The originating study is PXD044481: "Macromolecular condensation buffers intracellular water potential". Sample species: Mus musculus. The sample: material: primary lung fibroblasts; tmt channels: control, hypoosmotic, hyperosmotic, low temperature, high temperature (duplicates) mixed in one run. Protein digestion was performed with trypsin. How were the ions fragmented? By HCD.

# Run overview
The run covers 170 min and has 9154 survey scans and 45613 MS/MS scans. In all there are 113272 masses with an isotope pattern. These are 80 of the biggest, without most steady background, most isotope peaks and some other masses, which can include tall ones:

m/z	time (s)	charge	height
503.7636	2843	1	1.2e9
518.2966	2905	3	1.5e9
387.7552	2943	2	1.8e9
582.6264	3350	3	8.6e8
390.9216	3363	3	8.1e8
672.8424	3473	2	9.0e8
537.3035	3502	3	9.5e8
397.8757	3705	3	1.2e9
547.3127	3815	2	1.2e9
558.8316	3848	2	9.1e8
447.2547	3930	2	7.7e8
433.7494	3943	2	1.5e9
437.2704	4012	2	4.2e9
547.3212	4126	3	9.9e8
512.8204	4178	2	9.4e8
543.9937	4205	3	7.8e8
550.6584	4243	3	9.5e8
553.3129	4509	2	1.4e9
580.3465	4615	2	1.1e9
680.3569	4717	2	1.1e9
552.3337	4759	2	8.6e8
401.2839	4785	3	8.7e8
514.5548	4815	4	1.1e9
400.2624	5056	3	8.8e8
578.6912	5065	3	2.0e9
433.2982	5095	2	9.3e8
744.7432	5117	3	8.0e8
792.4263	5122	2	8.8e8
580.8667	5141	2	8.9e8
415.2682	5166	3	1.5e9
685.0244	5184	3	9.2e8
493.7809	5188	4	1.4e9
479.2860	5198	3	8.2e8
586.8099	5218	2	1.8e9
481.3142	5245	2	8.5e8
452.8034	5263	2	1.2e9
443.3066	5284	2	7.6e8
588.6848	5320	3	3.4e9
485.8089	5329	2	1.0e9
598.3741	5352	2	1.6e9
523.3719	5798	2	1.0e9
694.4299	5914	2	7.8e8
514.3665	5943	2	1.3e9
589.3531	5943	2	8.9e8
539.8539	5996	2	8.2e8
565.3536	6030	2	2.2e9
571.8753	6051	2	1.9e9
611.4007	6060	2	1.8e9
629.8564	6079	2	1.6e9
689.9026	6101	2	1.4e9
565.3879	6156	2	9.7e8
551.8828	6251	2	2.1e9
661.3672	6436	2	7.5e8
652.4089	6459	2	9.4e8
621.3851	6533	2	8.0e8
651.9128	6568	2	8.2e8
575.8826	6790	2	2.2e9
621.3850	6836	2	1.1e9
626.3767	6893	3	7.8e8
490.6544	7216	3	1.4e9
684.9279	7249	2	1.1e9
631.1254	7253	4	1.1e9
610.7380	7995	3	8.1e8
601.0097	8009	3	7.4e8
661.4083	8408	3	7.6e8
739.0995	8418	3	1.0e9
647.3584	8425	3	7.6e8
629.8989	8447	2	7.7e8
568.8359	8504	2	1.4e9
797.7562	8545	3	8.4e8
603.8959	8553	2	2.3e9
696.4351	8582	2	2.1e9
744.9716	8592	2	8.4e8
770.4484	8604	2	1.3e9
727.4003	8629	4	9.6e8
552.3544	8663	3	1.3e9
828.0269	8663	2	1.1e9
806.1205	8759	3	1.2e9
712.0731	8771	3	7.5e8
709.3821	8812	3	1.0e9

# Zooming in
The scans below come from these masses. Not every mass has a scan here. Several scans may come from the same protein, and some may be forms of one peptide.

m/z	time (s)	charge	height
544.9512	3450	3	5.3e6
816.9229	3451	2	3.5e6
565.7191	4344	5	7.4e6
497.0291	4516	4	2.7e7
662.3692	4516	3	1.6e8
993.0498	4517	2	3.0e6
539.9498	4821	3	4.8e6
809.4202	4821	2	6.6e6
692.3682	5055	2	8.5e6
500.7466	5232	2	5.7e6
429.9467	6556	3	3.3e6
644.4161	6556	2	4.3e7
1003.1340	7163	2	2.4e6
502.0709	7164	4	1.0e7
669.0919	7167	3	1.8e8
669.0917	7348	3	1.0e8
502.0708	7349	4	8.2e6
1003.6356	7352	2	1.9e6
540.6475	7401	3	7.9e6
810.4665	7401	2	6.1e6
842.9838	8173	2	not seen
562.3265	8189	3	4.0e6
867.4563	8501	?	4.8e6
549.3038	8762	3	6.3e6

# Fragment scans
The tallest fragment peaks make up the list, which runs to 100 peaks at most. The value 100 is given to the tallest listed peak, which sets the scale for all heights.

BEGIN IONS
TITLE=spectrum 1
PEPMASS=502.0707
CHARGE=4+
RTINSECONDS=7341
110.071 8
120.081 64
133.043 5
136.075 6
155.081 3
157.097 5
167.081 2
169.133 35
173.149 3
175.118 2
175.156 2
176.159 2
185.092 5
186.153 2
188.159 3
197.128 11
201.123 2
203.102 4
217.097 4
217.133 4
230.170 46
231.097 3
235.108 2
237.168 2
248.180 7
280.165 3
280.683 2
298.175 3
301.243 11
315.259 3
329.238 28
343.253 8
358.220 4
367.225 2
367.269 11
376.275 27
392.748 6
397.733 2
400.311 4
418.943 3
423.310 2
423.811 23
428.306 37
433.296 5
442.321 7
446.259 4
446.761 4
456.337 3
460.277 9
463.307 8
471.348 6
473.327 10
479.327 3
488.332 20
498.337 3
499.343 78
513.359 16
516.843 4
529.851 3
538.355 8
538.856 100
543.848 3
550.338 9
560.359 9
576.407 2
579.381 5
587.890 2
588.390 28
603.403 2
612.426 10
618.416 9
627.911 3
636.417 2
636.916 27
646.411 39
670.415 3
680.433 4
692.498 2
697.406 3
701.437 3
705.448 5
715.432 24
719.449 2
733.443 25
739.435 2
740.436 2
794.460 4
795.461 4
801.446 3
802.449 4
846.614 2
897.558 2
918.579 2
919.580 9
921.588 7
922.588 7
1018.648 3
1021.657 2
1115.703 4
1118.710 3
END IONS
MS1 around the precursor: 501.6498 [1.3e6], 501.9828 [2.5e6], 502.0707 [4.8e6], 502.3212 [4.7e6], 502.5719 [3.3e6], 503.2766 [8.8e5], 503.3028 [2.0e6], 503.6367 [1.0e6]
Ion assignments: 120.081 Imm-F, 157.097 internal-SP-CO, 167.081 internal-SP-H2O, 169.133 internal-PV-CO, 185.092 internal-SP, 197.128 internal-PV, 201.123 internal-VT, 203.102 internal-TE-CO, 217.097 internal-FS-H2O, 230.170 cleaved tag, 231.097 internal-TE, 235.108 internal-FS, 280.165 internal-PVT-H2O, 298.175 internal-PVT, 301.243 a1, 329.238 b1, 367.269 y2 2+, 376.275 y1, 400.311 a2, 423.811 y3 2+, 428.306 b2, 471.348 a3, 479.327 y4-H2O 2+, 488.332 y4 2+, 499.343 b3, 529.851 y5-H2O 2+, 538.856 y5 2+, 579.381 y6-H2O 2+, 588.390 y6 2+, 618.416 a4, 627.911 y7-H2O 2+, 636.916 y7 2+, 646.411 b4, 680.433 y8 2+, 701.437 internal-TELK(+229.16), 705.448 a5, 715.432 b5-H2O, 733.443 b5, 846.614 y3, 897.558 internal-PVTELK(+229.16)
Top candidate: (+229.16)-VVAFSPVTELK(+229.16)K(+229.16)
Est. probability: 0.99

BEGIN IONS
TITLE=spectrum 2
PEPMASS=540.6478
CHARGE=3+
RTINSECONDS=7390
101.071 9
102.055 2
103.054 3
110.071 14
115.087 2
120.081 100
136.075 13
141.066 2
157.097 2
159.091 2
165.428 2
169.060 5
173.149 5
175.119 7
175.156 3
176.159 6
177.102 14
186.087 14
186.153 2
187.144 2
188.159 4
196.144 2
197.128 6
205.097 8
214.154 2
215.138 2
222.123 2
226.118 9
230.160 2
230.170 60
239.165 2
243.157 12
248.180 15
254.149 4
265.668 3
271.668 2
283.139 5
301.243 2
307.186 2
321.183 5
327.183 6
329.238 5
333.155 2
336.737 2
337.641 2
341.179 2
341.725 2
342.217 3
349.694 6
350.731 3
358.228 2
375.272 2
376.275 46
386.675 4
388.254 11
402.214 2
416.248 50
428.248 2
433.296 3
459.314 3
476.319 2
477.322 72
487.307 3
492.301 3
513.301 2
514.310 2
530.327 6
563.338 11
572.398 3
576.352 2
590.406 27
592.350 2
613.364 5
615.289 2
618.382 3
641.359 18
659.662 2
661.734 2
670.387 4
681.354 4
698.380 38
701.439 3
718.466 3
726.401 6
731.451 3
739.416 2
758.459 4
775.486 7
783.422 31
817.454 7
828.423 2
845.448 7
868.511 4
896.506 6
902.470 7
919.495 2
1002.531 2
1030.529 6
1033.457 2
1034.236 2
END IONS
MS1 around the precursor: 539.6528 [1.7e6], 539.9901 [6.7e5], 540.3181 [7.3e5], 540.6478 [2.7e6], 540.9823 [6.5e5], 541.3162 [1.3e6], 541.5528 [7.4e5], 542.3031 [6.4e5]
Ion assignments: 101.071 Imm-Q, 120.081 Imm-F, 159.091 Imm-W, 177.102 internal-GF-CO, 186.087 internal-QG, 187.144 internal-LT-CO, 197.128 internal-LT-H2O, 205.097 internal-GF, 215.138 internal-LT, 226.118 internal-PQ, 230.160 y2-H2O 2+, 230.170 cleaved tag, 239.165 y2 2+, 283.139 internal-PQG, 333.155 internal-QGF, 350.731 y4-H2O 2+, 376.275 y1, 416.248 b1, 459.314 y2-H2O, 477.322 y2, 513.301 b2, 572.398 y3-H2O, 590.406 y3, 613.364 a3, 615.289 internal-PQGFGQ, 641.359 b3, 670.387 a4, 681.354 b4-NH3, 698.380 b4, 701.439 y4-NH3, 718.466 y4, 758.459 y5-NH3, 775.486 y5, 817.454 a5, 828.423 b5-NH3, 845.448 b5, 902.470 b6, 1002.531 a7, 1030.529 b7
Top candidate: (+229.16)-WPQGFGQLTK(+229.16)
Est. probability: 0.99

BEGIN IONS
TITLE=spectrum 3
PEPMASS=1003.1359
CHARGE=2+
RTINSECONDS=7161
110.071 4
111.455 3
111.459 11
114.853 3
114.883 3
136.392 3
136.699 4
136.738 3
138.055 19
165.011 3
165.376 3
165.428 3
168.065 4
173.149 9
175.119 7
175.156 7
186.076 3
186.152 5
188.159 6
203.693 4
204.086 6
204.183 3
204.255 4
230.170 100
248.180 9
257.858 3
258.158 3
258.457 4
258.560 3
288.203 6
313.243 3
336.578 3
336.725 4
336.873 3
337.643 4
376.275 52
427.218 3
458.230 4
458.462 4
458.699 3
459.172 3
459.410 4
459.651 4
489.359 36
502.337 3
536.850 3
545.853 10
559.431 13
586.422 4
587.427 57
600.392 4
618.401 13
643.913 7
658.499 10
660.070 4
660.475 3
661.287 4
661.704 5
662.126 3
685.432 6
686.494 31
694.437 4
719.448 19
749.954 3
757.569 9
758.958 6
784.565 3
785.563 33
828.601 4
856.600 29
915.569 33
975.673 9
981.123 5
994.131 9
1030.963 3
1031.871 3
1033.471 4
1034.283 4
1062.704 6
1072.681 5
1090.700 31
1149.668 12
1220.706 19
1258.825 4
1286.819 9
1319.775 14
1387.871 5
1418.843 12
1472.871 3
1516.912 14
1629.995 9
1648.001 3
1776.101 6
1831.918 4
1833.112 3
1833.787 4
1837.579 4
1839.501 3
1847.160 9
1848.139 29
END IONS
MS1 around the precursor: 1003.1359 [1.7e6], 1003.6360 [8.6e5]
Ion assignments: 230.170 cleaved tag, 376.275 y1, 427.218 internal-PVTE, 489.359 y2, 536.850 b6-H2O 2+, 545.853 b6 2+, 559.431 a1, 587.427 b1, 600.392 y3-H2O, 618.401 y3, 643.913 b8 2+, 658.499 a2, 685.432 b9-H2O 2+, 686.494 b2, 694.437 b9 2+, 719.448 y4, 749.954 b10-H2O 2+, 757.569 a3, 758.958 b10 2+, 785.563 b3, 828.601 a4, 856.600 b4, 915.569 y6, 994.131 parent-H2O 2+, 1062.704 a6, 1072.681 b6-H2O, 1090.700 b6, 1149.668 y8, 1220.706 y9, 1258.825 a8, 1286.819 b8, 1319.775 y10, 1387.871 b9, 1418.843 y11, 1516.912 b10, 1629.995 b11
Top candidate: (+229.16)-K(+229.16)VVAFSPVTELK(+229.16)
Est. probability: 0.99

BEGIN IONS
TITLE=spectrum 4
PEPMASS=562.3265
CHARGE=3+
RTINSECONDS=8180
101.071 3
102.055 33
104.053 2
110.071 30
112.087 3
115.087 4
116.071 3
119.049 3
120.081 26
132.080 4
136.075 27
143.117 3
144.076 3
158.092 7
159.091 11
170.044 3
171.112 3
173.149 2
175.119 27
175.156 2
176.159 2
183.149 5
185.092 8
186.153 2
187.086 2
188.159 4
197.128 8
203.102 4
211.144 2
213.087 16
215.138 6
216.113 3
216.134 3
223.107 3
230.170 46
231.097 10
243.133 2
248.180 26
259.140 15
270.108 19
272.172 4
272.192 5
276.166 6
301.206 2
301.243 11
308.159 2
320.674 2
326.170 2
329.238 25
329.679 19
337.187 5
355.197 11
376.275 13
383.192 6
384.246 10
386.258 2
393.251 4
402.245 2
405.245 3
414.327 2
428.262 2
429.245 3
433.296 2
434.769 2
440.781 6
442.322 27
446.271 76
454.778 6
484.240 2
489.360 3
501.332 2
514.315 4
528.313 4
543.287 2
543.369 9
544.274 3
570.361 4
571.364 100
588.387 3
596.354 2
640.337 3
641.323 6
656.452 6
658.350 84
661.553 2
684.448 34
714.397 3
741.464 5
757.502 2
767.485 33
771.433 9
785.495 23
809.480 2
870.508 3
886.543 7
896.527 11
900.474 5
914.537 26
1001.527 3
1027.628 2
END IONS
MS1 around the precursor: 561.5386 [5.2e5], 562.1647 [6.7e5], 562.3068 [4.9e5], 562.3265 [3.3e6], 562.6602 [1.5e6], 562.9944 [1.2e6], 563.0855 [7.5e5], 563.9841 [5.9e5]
Ion assignments: 102.055 Imm-E, 112.087 Imm-R-NH3, 143.117 internal-GI-CO, 158.092 y1-NH3, 171.112 internal-GI, 175.119 y1, 183.149 internal-LP-CO, 185.092 internal-PD-CO, 197.128 internal-IT-H2O, 203.102 internal-TE-CO, 211.144 internal-LP, 213.087 internal-PD, 215.138 internal-IT, 230.170 cleaved tag, 231.097 internal-TE, 243.133 internal-LE, 259.140 y2-NH3, 270.108 internal-PDG, 276.166 y2, 301.243 a1, 320.674 y6-H2O 2+, 326.170 internal-LPD, 329.238 b1, 329.679 y6 2+, 383.192 internal-LPDG, 414.327 a2, 428.262 y4-H2O, 429.245 y4-NH3, 442.322 b2, 446.271 y4, 484.240 internal-PDGIT, 543.287 y5-H2O, 543.369 a3, 544.274 y5-NH3, 571.364 b3, 640.337 y6-H2O, 641.323 y6-NH3, 656.452 a4, 658.350 y6, 684.448 b4, 757.502 a5, 767.485 b5-H2O, 771.433 y7, 785.495 b5, 886.543 a6, 896.527 b6-H2O, 900.474 y8, 914.537 b6, 1001.527 y9, 1027.628 b7
Top candidate: (+229.16)-VLEITELPDGITR
Est. probability: 0.99

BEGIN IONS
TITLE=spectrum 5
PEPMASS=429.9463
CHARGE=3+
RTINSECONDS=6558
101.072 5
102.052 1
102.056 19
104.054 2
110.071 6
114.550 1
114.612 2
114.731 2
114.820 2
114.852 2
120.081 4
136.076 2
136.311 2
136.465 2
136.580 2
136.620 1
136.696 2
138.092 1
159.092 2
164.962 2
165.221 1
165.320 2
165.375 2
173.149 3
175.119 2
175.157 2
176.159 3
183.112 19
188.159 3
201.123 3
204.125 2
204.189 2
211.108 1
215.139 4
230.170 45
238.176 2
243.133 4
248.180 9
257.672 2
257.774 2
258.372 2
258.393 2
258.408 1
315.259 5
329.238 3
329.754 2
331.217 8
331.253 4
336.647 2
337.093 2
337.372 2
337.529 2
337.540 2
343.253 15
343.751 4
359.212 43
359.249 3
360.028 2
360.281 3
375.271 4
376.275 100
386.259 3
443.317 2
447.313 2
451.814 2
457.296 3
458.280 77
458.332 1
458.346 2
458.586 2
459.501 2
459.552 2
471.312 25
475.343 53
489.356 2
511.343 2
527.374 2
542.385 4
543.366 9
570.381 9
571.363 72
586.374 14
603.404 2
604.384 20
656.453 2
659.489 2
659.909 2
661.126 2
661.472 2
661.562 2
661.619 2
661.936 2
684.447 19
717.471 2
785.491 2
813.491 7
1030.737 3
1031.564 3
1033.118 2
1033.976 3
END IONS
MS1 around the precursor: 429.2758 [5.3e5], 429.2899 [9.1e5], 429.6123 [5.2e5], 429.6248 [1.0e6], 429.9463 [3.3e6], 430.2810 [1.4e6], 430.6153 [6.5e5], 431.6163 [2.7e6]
Ion assignments: 102.056 Imm-E, 215.139 internal-LE-CO, 230.170 cleaved tag, 238.176 y2 2+, 243.133 internal-LE, 331.217 a1, 359.212 b1, 359.249 y1-NH3, 376.275 y1, 458.280 b2, 475.343 y2, 543.366 a3, 571.363 b3, 586.374 y3-H2O, 604.384 y3, 656.453 a4, 684.447 b4, 717.471 y4, 785.491 a5, 813.491 b5
Top candidate: (+229.16)-EVLLEVK(+229.16)
Est. probability: 0.98

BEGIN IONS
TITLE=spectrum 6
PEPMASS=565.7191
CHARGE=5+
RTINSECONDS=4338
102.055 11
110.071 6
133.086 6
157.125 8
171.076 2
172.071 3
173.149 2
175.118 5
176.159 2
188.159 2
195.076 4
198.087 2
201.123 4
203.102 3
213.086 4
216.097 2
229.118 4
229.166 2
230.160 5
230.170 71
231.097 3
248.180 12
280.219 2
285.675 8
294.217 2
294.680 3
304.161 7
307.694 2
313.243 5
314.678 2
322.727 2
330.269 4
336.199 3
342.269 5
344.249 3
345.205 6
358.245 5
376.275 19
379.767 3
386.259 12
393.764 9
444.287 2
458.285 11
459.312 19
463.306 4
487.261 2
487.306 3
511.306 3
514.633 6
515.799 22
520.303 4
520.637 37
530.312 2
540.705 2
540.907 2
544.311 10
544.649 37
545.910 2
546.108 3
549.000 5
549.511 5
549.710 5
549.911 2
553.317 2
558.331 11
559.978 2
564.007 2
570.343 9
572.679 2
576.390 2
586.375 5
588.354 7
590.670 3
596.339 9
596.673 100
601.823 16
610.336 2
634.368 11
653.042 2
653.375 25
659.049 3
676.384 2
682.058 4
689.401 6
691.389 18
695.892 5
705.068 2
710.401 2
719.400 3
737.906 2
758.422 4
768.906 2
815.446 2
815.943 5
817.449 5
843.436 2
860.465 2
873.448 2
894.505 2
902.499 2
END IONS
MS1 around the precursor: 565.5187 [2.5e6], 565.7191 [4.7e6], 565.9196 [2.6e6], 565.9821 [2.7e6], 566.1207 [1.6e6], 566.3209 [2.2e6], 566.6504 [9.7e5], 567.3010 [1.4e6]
Ion assignments: 102.055 Imm-E, 172.071 internal-GN, 198.087 internal-NT-H2O, 201.123 internal-LD-CO, 203.102 internal-TE-CO, 213.086 internal-TE-H2O, 216.097 internal-NT, 229.118 internal-LD, 230.170 cleaved tag, 231.097 internal-TE, 294.217 b1 2+, 322.727 b2 2+, 358.245 b3 2+, 376.275 y1, 393.764 b4 2+, 458.285 b5 2+, 459.312 y2-CH4SO, 515.799 b6 2+, 520.637 b9 3+, 530.312 internal-GDK(+229.16), 544.311 b7 2+, 558.331 b10 3+, 586.375 internal-DK(+229.16)L, 588.354 y3-CH4SO, 596.673 b11 3+, 601.823 b8 2+, 634.368 b12 3+, 653.375 b13 3+, 689.401 y4-CH4SO, 691.389 b14 3+, 860.465 y11-H2O 2+, 894.505 b11 2+
Top candidate: (+229.16)-K(+229.16)GAAEDGDK(+229.16)LDIGNTEM(+15.99)K(+229.16)
Est. probability: 0.80
Runners-up: something else - 0.20

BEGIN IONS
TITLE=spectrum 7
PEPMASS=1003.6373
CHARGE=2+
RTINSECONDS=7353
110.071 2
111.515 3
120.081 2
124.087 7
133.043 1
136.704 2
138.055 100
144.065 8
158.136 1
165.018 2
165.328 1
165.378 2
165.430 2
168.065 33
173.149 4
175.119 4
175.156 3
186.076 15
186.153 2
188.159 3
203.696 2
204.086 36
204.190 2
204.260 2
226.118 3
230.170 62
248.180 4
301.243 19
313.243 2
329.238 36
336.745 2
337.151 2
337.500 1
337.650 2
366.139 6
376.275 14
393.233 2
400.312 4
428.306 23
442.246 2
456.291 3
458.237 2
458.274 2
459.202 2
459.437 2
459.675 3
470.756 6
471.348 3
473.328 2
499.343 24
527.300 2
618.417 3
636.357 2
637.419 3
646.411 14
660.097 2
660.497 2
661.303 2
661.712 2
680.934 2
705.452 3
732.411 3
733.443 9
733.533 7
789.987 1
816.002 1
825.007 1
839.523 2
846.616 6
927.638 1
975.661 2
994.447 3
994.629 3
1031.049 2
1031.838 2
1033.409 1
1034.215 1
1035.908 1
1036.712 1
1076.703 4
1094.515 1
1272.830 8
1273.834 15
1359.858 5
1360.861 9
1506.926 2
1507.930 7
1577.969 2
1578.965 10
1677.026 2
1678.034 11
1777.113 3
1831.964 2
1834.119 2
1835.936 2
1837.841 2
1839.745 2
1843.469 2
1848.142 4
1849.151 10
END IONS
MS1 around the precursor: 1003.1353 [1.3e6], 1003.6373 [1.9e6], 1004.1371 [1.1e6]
Ion assignments: 120.081 Imm-F, 230.170 cleaved tag, 301.243 a1, 329.238 b1, 376.275 y1, 400.312 a2, 428.306 b2, 471.348 a3, 499.343 b3, 618.417 a4, 646.411 b4, 705.452 a5, 733.443 b5, 733.533 y2, 846.616 y3, 975.661 y4, 994.629 parent-NH3 2+, 1076.703 y5, 1272.830 y7, 1273.834 y7 isotope, 1359.858 y8, 1360.861 y8 isotope, 1506.926 y9, 1507.930 y9 isotope, 1577.969 y10, 1578.965 y10 isotope, 1677.026 y11, 1678.034 y11 isotope
Top candidate: (+229.16)-VVAFSPVTELK(+229.16)K(+229.16) as its M+1 isotope
Est. probability: 0.99

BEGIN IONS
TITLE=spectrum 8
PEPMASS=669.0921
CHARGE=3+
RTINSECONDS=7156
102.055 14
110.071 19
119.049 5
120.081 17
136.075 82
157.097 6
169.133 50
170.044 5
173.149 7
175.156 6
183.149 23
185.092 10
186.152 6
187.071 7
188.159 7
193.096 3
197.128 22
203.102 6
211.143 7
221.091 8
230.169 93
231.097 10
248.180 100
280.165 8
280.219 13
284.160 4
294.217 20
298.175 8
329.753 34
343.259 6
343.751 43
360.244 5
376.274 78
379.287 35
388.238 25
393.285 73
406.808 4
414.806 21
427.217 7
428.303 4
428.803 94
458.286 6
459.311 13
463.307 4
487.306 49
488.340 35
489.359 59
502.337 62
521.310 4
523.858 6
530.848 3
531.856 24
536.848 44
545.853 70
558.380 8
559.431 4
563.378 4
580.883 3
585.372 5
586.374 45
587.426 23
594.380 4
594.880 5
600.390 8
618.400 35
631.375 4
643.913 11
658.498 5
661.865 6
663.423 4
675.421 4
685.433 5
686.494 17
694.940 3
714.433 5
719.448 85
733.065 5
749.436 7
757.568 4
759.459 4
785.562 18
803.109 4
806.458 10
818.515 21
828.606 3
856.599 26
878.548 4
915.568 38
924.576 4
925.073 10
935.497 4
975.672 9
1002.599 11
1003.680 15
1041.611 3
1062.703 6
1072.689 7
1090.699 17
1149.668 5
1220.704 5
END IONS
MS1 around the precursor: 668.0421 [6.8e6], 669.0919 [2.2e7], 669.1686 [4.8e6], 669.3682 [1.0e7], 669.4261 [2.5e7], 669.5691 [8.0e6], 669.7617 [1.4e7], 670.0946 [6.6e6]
Same neutral mass as scan 3, at another charge and at about the same time. Shared peaks include that scan's b8 2+, y1, y2, y3, y4, y6, y8 and y9.
Ion assignments: 102.055 Imm-E, 120.081 Imm-F, 157.097 internal-SP-CO, 169.133 internal-PV-CO, 185.092 internal-SP, 197.128 internal-PV, 203.102 internal-TE-CO, 230.169 cleaved tag, 231.097 internal-TE, 280.165 internal-PVT-H2O, 284.160 internal-SPV, 294.217 b1 2+, 298.175 internal-PVT, 343.751 b2 2+, 376.274 y1, 393.285 b3 2+, 427.217 internal-PVTE, 428.803 b4 2+, 458.286 y6 2+, 489.359 y2, 502.337 b5 2+, 536.848 b6-H2O 2+, 545.853 b6 2+, 559.431 a1, 585.372 b7-H2O 2+, 587.426 b1, 594.380 b7 2+, 594.880 b7 2+ isotope, 600.390 y3-H2O, 618.400 y3, 643.913 b8 2+, 658.498 a2, 685.433 b9-H2O 2+, 686.494 b2, 719.448 y4, 757.568 a3, 785.562 b3, 818.515 y5, 828.606 a4, 856.599 b4, 915.568 y6, 1002.599 y7, 1062.703 a6, 1072.689 b6-H2O, 1090.699 b6, 1149.668 y8, 1220.704 y9
Top candidate: (+229.16)-K(+229.16)VVAFSPVTELK(+229.16)
Est. probability: 0.99

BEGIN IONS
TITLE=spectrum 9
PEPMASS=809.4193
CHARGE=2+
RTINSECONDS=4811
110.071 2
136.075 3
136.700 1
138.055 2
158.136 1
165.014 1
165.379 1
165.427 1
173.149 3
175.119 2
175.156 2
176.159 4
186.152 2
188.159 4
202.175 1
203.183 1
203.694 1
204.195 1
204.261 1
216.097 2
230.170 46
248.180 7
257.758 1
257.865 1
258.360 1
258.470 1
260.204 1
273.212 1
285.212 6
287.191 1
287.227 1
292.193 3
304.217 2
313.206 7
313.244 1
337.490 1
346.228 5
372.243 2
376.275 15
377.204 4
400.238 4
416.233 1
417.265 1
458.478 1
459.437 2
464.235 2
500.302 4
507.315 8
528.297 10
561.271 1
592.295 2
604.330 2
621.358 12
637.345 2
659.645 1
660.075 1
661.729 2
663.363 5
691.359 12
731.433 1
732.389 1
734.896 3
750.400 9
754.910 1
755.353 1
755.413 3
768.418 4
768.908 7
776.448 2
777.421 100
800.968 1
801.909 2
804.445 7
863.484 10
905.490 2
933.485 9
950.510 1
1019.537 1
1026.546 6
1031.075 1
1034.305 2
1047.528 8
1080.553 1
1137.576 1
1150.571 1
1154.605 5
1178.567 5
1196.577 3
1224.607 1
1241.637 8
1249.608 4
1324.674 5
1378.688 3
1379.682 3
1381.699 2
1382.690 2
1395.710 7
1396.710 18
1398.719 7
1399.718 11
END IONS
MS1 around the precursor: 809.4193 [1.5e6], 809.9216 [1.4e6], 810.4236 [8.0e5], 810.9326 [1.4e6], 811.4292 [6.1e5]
Ion assignments: 136.075 Imm-Y, 230.170 cleaved tag, 376.275 y1, 377.204 b1, 400.238 b2-CH4SO, 464.235 b2, 507.315 y2, 528.297 b3-CH4SO, 592.295 b3, 604.330 y3-NH3, 621.358 y3, 691.359 b4-CH4SO, 732.389 y4-H2O, 750.400 y4, 755.353 b4, 777.421 parent-CH4SO 2+, 804.445 b5-CH4SO, 863.484 y5, 933.485 b6-CH4SO, 1026.546 y6, 1047.528 b7-CH4SO, 1137.576 y7-NH3, 1154.605 y7, 1178.567 b8-CH4SO, 1224.607 y8-NH3, 1241.637 y8
Top candidate: (+229.16)-M(+15.99)SQYLENMK(+229.16)
Est. probability: 0.99

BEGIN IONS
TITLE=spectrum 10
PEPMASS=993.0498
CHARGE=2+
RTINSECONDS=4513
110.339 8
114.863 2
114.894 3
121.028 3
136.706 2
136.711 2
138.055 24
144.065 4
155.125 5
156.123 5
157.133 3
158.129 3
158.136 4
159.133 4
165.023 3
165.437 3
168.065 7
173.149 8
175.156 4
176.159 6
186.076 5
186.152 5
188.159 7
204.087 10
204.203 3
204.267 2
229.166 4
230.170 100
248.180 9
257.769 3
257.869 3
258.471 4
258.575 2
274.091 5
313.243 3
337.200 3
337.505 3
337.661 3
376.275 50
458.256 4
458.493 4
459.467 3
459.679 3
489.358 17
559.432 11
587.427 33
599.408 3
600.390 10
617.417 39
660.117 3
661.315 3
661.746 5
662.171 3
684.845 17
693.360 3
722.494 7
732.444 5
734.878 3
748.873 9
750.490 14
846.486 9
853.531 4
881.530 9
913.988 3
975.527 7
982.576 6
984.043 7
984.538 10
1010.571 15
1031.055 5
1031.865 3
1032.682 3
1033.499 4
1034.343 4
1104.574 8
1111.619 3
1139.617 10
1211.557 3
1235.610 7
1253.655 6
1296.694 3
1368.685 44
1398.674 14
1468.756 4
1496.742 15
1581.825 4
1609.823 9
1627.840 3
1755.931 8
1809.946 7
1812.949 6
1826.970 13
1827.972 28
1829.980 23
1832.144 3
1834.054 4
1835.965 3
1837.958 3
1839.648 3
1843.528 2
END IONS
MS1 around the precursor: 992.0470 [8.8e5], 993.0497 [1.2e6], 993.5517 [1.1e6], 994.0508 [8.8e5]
Ion assignments: 230.170 cleaved tag, 376.275 y1, 489.358 y2, 559.432 a1, 587.427 b1, 599.408 y3-H2O, 600.390 y3-NH3, 617.417 y3, 684.845 b7 2+, 722.494 a2, 732.444 y4, 748.873 b8 2+, 750.490 b2, 846.486 y5, 853.531 a3, 881.530 b3, 975.527 y6, 982.576 a4, 984.043 parent-H2O 2+, 984.538 parent-NH3 2+, 1010.571 b4, 1104.574 y7, 1111.619 a5, 1139.617 b5, 1235.610 y8, 1253.655 b6, 1368.685 b7, 1398.674 y9, 1468.756 a8, 1496.742 b8, 1581.825 a9, 1609.823 b9
Top candidate: (+229.16)-K(+229.16)YMEENDQLK(+229.16)
Est. probability: 0.99

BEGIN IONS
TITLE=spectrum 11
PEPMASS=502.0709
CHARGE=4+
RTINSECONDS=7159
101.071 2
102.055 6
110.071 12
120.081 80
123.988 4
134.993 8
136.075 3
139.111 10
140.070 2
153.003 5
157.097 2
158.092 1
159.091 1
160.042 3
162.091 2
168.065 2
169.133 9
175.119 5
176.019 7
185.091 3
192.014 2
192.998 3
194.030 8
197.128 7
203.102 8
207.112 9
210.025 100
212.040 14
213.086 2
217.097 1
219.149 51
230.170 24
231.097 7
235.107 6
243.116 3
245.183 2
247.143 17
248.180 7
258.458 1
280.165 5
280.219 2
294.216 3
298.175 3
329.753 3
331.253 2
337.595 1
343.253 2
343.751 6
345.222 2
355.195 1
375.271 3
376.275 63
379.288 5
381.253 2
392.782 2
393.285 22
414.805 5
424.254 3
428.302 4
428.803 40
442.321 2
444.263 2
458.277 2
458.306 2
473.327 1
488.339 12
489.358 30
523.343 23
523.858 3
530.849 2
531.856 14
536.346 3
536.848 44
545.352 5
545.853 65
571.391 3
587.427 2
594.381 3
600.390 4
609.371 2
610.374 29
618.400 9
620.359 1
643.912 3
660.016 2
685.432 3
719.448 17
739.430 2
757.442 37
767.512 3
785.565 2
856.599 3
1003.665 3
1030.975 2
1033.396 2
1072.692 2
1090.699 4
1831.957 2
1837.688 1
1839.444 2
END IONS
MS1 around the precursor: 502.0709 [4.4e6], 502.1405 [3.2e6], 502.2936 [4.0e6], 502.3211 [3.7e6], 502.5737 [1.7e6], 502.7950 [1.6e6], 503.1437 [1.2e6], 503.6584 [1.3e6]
Same neutral mass as scan 8, in a different charge state and at about the same time. Shared peaks include that scan's b6, b6 2+, b7 2+, b8 2+, y1, y2, y3 and y4.
Ion assignments: 102.055 Imm-E, 120.081 Imm-F, 157.097 internal-SP-CO, 169.133 internal-PV-CO, 185.091 internal-SP, 197.128 internal-PV, 203.102 internal-TE-CO, 207.112 internal-FS-CO, 213.086 internal-TE-H2O, 217.097 internal-FS-H2O, 230.170 cleaved tag, 231.097 internal-TE, 235.107 internal-FS, 245.183 y2 2+, 280.165 internal-PVT-H2O, 294.216 b1 2+, 298.175 internal-PVT, 343.751 b2 2+, 376.275 y1, 393.285 b3 2+, 428.803 b4 2+, 489.358 y2, 536.848 b6-H2O 2+, 545.853 b6 2+, 587.427 b1, 594.381 b7 2+, 600.390 y3-H2O, 618.400 y3, 643.912 b8 2+, 685.432 b9-H2O 2+, 719.448 y4, 785.565 b3, 856.599 b4, 1003.665 b5, 1072.692 b6-H2O, 1090.699 b6
Top candidate: (+229.16)-K(+229.16)VVAFSPVTELK(+229.16)
Est. probability: 0.99

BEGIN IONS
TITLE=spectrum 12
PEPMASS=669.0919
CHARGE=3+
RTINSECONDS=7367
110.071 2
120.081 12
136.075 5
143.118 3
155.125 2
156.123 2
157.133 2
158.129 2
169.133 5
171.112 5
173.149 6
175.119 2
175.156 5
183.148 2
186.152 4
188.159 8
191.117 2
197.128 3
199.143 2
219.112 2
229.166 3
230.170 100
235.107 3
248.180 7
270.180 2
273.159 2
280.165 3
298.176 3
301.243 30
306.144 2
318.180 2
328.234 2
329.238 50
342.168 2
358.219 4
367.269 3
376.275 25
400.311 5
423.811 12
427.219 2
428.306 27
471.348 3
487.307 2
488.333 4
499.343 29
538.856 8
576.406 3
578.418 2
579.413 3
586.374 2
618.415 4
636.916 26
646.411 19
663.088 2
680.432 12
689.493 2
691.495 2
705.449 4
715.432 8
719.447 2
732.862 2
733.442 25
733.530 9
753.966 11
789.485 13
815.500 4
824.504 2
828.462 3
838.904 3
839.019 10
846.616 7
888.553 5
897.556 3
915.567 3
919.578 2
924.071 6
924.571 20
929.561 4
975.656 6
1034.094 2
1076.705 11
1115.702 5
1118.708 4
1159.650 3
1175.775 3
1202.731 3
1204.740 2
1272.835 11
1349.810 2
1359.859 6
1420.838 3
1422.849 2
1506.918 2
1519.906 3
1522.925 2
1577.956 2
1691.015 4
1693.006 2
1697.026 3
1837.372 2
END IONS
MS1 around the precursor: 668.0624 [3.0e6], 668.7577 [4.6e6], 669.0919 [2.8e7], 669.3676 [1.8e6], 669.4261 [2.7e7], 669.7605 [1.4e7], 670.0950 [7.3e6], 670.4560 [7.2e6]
Same neutral mass as scan 1, in a different charge state and at about the same time. The peaks in common include scan 1's y1, y2 2+, y3, y3 2+, y4 2+, y5 2+, y7 2+ and y8 2+.
Ion assignments: 120.081 Imm-F, 143.118 internal-VA-CO, 169.133 internal-PV-CO, 171.112 internal-VA, 191.117 internal-AF-CO, 197.128 internal-PV, 219.112 internal-AF, 230.170 cleaved tag, 235.107 internal-FS, 280.165 internal-PVT-H2O, 298.176 internal-PVT, 301.243 a1, 306.144 internal-AFS, 318.180 internal-VAF, 329.238 b1, 367.269 y2 2+, 376.275 y1, 400.311 a2, 423.811 y3 2+, 427.219 internal-PVTE, 428.306 b2, 471.348 a3, 488.333 y4 2+, 499.343 b3, 538.856 y5 2+, 618.415 a4, 636.916 y7 2+, 646.411 b4, 663.088 parent-H2O 3+, 680.432 y8 2+, 705.449 a5, 715.432 b5-H2O, 733.442 b5, 733.530 y2, 753.966 y9 2+, 789.485 y10 2+, 815.500 b11 2+, 839.019 y11 2+, 846.616 y3, 897.556 internal-PVTELK(+229.16), 929.561 b7, 975.656 y4, 1076.705 y5, 1159.650 b9, 1175.775 y6, 1272.835 y7, 1359.859 y8, 1506.918 y9, 1577.956 y10
Top candidate: (+229.16)-VVAFSPVTELK(+229.16)K(+229.16)
Est. probability: 0.99

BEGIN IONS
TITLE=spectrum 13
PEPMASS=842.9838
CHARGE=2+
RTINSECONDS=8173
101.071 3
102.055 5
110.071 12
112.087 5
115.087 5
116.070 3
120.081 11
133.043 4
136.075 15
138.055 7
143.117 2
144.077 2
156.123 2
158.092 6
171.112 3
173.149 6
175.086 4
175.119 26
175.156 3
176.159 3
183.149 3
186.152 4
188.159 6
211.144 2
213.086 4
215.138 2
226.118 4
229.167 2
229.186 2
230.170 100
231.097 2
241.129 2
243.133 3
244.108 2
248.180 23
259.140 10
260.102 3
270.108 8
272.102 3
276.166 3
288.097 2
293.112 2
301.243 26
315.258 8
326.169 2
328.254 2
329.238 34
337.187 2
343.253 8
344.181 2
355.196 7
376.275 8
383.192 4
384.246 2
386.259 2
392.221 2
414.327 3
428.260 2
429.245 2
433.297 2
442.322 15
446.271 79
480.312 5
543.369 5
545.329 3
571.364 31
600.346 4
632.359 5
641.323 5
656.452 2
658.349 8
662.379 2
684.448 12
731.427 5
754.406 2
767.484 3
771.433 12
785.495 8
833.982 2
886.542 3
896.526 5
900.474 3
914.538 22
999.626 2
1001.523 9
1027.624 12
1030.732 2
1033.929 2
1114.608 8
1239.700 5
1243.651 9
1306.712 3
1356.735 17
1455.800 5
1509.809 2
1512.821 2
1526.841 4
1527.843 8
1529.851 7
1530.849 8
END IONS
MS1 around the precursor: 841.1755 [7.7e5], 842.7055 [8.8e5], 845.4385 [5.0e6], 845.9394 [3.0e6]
Same neutral mass as scan 4, at another charge and at about the same time. Recurring here: that scan's b7, y1, y2, y4, y6, y7, y8 and y9.
Ion assignments: 102.055 Imm-E, 112.087 Imm-R-NH3, 143.117 internal-GI-CO, 158.092 y1-NH3, 171.112 internal-GI, 175.119 y1, 183.149 internal-LP-CO, 211.144 internal-LP, 213.086 internal-PD, 215.138 internal-IT, 230.170 cleaved tag, 231.097 internal-TE, 243.133 internal-LE, 259.140 y2-NH3, 270.108 internal-PDG, 276.166 y2, 301.243 a1, 326.169 internal-LPD, 329.238 b1, 344.181 internal-EIT, 383.192 internal-LPDG, 414.327 a2, 428.260 y4-H2O, 429.245 y4-NH3, 442.322 b2, 446.271 y4, 543.369 a3, 571.364 b3, 641.323 y6-NH3, 656.452 a4, 658.349 y6, 684.448 b4, 754.406 y7-NH3, 767.484 b5-H2O, 771.433 y7, 785.495 b5, 833.982 parent-H2O 2+, 886.542 a6, 896.526 b6-H2O, 900.474 y8, 914.538 b6, 999.626 a7, 1001.523 y9, 1027.624 b7, 1114.608 y10, 1239.700 b9, 1243.651 y11, 1356.735 y12
Top candidate: (+229.16)-VLEITELPDGITR
Est. probability: 0.99

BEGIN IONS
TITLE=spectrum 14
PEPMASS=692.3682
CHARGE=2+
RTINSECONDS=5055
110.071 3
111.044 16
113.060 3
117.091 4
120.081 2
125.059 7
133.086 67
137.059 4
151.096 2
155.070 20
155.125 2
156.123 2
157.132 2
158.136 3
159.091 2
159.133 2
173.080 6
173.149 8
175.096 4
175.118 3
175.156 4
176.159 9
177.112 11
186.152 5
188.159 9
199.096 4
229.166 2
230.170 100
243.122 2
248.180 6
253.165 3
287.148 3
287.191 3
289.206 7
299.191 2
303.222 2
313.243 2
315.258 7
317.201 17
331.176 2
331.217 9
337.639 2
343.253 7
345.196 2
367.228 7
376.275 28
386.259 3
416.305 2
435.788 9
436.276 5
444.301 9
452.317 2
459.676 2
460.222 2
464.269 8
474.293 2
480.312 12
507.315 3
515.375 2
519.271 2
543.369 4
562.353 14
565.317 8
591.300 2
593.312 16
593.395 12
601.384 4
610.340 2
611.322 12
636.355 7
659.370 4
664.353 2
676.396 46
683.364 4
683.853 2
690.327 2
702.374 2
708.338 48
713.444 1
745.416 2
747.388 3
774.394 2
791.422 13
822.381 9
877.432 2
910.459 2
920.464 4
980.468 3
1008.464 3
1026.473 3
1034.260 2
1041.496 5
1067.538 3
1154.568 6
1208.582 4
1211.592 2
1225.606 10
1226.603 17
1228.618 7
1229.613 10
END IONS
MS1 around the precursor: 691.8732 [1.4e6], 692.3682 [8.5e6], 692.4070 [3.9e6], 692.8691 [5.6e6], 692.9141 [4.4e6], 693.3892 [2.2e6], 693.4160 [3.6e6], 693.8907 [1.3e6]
Ion assignments: 120.081 Imm-F, 159.091 Imm-W, 230.170 cleaved tag, 289.206 a1, 317.201 b1, 376.275 y1, 436.276 a2, 464.269 b2, 562.353 y2, 565.317 a3, 593.312 b3, 659.370 y3-NH3, 676.396 y3, 683.364 parent-H2O 2+, 683.853 parent-NH3 2+, 690.327 b4-H2O, 708.338 b4, 774.394 y4-NH3, 791.422 y4, 822.381 b5, 920.464 y5, 980.468 a6, 1008.464 b6, 1067.538 y6
Top candidate: (+229.16)-SFEN(+0.98)NWK(+229.16)
Est. probability: 0.99

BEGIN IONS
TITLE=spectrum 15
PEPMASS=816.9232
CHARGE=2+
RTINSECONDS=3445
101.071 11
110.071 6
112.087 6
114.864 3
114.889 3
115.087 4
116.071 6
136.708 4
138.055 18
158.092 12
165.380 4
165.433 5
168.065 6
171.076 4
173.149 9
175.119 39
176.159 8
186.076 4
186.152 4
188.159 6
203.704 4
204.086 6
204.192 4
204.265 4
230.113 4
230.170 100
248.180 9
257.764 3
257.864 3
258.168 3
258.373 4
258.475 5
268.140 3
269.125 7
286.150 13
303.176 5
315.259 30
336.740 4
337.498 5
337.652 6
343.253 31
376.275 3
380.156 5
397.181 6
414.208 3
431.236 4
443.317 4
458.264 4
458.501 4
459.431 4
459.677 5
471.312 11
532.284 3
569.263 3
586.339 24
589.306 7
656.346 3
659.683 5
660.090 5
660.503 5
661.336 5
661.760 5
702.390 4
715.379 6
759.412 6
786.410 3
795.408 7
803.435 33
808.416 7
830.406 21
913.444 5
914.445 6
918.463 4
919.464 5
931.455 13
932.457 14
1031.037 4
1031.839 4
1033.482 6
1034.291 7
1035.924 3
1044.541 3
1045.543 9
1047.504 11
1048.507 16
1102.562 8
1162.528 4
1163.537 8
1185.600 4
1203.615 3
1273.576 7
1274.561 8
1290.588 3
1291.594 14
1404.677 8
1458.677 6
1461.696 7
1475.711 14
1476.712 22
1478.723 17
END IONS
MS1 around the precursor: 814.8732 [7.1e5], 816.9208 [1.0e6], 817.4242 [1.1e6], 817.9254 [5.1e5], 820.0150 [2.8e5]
Ion assignments: 101.071 Imm-Q, 112.087 Imm-R-NH3, 158.092 y1-NH3, 175.119 y1, 230.170 cleaved tag, 286.150 y2-NH3, 303.176 y2, 315.259 a1, 343.253 b1, 414.208 y3-NH3, 431.236 y3, 443.317 a2, 471.312 b2, 532.284 y4, 586.339 b3, 589.306 y5, 702.390 y6, 715.379 b4, 786.410 y7-NH3, 803.435 y7, 808.416 parent-NH3 2+, 830.406 b5, 913.444 b6-H2O, 918.463 y8, 931.455 b6, 932.457 b6 isotope, 1044.541 b7, 1047.504 y9, 1162.528 y10, 1290.588 y11
Top candidate: (+229.16)-IQDEDTIGTQQR
Est. probability: 0.99

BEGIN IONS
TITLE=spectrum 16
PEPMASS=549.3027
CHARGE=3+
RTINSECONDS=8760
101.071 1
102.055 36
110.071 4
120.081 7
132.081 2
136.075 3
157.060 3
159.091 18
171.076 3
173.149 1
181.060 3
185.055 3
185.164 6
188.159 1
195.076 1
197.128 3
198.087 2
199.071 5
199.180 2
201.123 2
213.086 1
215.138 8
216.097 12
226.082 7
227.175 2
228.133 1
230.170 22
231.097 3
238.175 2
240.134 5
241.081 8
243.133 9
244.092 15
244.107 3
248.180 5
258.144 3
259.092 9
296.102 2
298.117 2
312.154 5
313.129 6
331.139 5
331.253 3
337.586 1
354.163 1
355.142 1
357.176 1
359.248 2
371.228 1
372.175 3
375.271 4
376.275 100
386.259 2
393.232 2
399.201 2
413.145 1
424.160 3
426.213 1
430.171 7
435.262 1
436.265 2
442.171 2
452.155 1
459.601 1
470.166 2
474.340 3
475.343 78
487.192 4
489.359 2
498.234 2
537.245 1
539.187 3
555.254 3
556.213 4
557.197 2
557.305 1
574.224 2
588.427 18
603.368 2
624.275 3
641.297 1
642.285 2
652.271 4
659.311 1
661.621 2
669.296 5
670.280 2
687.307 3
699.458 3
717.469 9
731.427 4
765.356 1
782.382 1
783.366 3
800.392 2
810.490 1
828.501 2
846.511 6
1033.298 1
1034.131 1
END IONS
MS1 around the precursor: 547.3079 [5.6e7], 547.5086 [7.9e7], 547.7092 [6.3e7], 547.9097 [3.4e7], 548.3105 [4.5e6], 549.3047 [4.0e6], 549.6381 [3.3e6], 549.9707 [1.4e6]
Ion assignments: 102.055 Imm-E, 159.091 Imm-W, 199.180 internal-LL-CO, 201.123 internal-SL, 215.138 internal-LE-CO, 216.097 a2, 226.082 b2-H2O, 227.175 internal-LL, 230.170 cleaved tag, 231.097 internal-EE-CO, 238.175 y2 2+, 240.134 internal-GSL-H2O, 241.081 internal-EE-H2O, 243.133 internal-LE, 244.092 b2, 244.107 internal-WG, 258.144 internal-GSL, 259.092 internal-EE, 313.129 internal-WGS-H2O, 331.139 internal-WGS, 354.163 internal-LEE-H2O, 359.248 y1-NH3, 371.228 internal-GSLL, 372.175 internal-LEE, 376.275 y1, 413.145 b3-NH3, 430.171 b3, 470.166 b4-NH3, 475.343 y2, 487.192 b4, 556.213 b5-H2O, 557.197 b5-NH3, 574.224 b5, 588.427 y3, 659.311 a6, 669.296 b6-H2O, 670.280 b6-NH3, 687.307 b6, 699.458 y4-H2O, 717.469 y4, 782.382 b7-H2O, 783.366 b7-NH3, 800.392 b7, 828.501 y5-H2O, 846.511 y5
Top candidate: NEWGSLLEELVK(+229.16)
Est. probability: 0.99

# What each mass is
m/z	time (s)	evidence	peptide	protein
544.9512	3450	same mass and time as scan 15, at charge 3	(+229.16)-IQDEDTIGTQQR	R3hdm1
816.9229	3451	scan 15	(+229.16)-IQDEDTIGTQQR	R3hdm1
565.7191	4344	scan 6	(+229.16)-K(+229.16)GAAEDGDK(+229.16)LDIGNTEM(+15.99)K(+229.16) (uncertain)	Bcap31, if the peptide is right
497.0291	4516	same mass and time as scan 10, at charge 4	(+229.16)-K(+229.16)YMEENDQLK(+229.16)	Bcap31
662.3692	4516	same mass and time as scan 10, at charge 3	(+229.16)-K(+229.16)YMEENDQLK(+229.16)	Bcap31
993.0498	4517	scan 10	(+229.16)-K(+229.16)YMEENDQLK(+229.16)	Bcap31
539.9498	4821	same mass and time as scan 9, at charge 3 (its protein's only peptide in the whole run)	(+229.16)-M(+15.99)SQYLENMK(+229.16)	Cyb5r3 (rests on one peptide)
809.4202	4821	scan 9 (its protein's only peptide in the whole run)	(+229.16)-M(+15.99)SQYLENMK(+229.16)	Cyb5r3 (rests on one peptide)
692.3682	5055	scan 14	(+229.16)-SFEN(+0.98)NWK(+229.16)	Pfkl
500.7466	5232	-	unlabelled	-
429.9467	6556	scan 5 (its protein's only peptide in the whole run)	(+229.16)-EVLLEVK(+229.16)	Sntb2 (or a close relative) (rests on one peptide)
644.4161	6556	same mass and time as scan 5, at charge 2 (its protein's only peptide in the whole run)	(+229.16)-EVLLEVK(+229.16)	Sntb2 (or a close relative) (rests on one peptide)
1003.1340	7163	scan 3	(+229.16)-K(+229.16)VVAFSPVTELK(+229.16)	Pfkl
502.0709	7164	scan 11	(+229.16)-K(+229.16)VVAFSPVTELK(+229.16)	Pfkl
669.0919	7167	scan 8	(+229.16)-K(+229.16)VVAFSPVTELK(+229.16)	Pfkl
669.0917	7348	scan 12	(+229.16)-VVAFSPVTELK(+229.16)K(+229.16)	Pfkl
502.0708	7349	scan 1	(+229.16)-VVAFSPVTELK(+229.16)K(+229.16)	Pfkl
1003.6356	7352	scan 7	(+229.16)-VVAFSPVTELK(+229.16)K(+229.16) as its M+1 isotope	Pfkl
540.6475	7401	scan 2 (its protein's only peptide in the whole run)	(+229.16)-WPQGFGQLTK(+229.16)	Acp2 (rests on one peptide)
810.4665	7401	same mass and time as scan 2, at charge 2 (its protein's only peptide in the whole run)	(+229.16)-WPQGFGQLTK(+229.16)	Acp2 (rests on one peptide)
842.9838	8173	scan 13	(+229.16)-VLEITELPDGITR	R3hdm1
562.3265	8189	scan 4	(+229.16)-VLEITELPDGITR	R3hdm1
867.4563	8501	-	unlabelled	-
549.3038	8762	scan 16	NEWGSLLEELVK(+229.16)	Pfkl

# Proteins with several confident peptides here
- Scans 1, 3, 7, 8, 11, 12, 14 and 16: 4 peptides of ATP-dependent 6-phosphofructokinase, liver type (Pfkl, P12382). These scans cover residues 130-141, 377-383 and 715-727 of its 780 residues.
- Scans 4, 13 and 15: 2 peptides of R3H domain containing 1 (R3hdm1, E9Q9Q2). These scans cover residues 315-326 and 1020-1032 of its 1135 residues.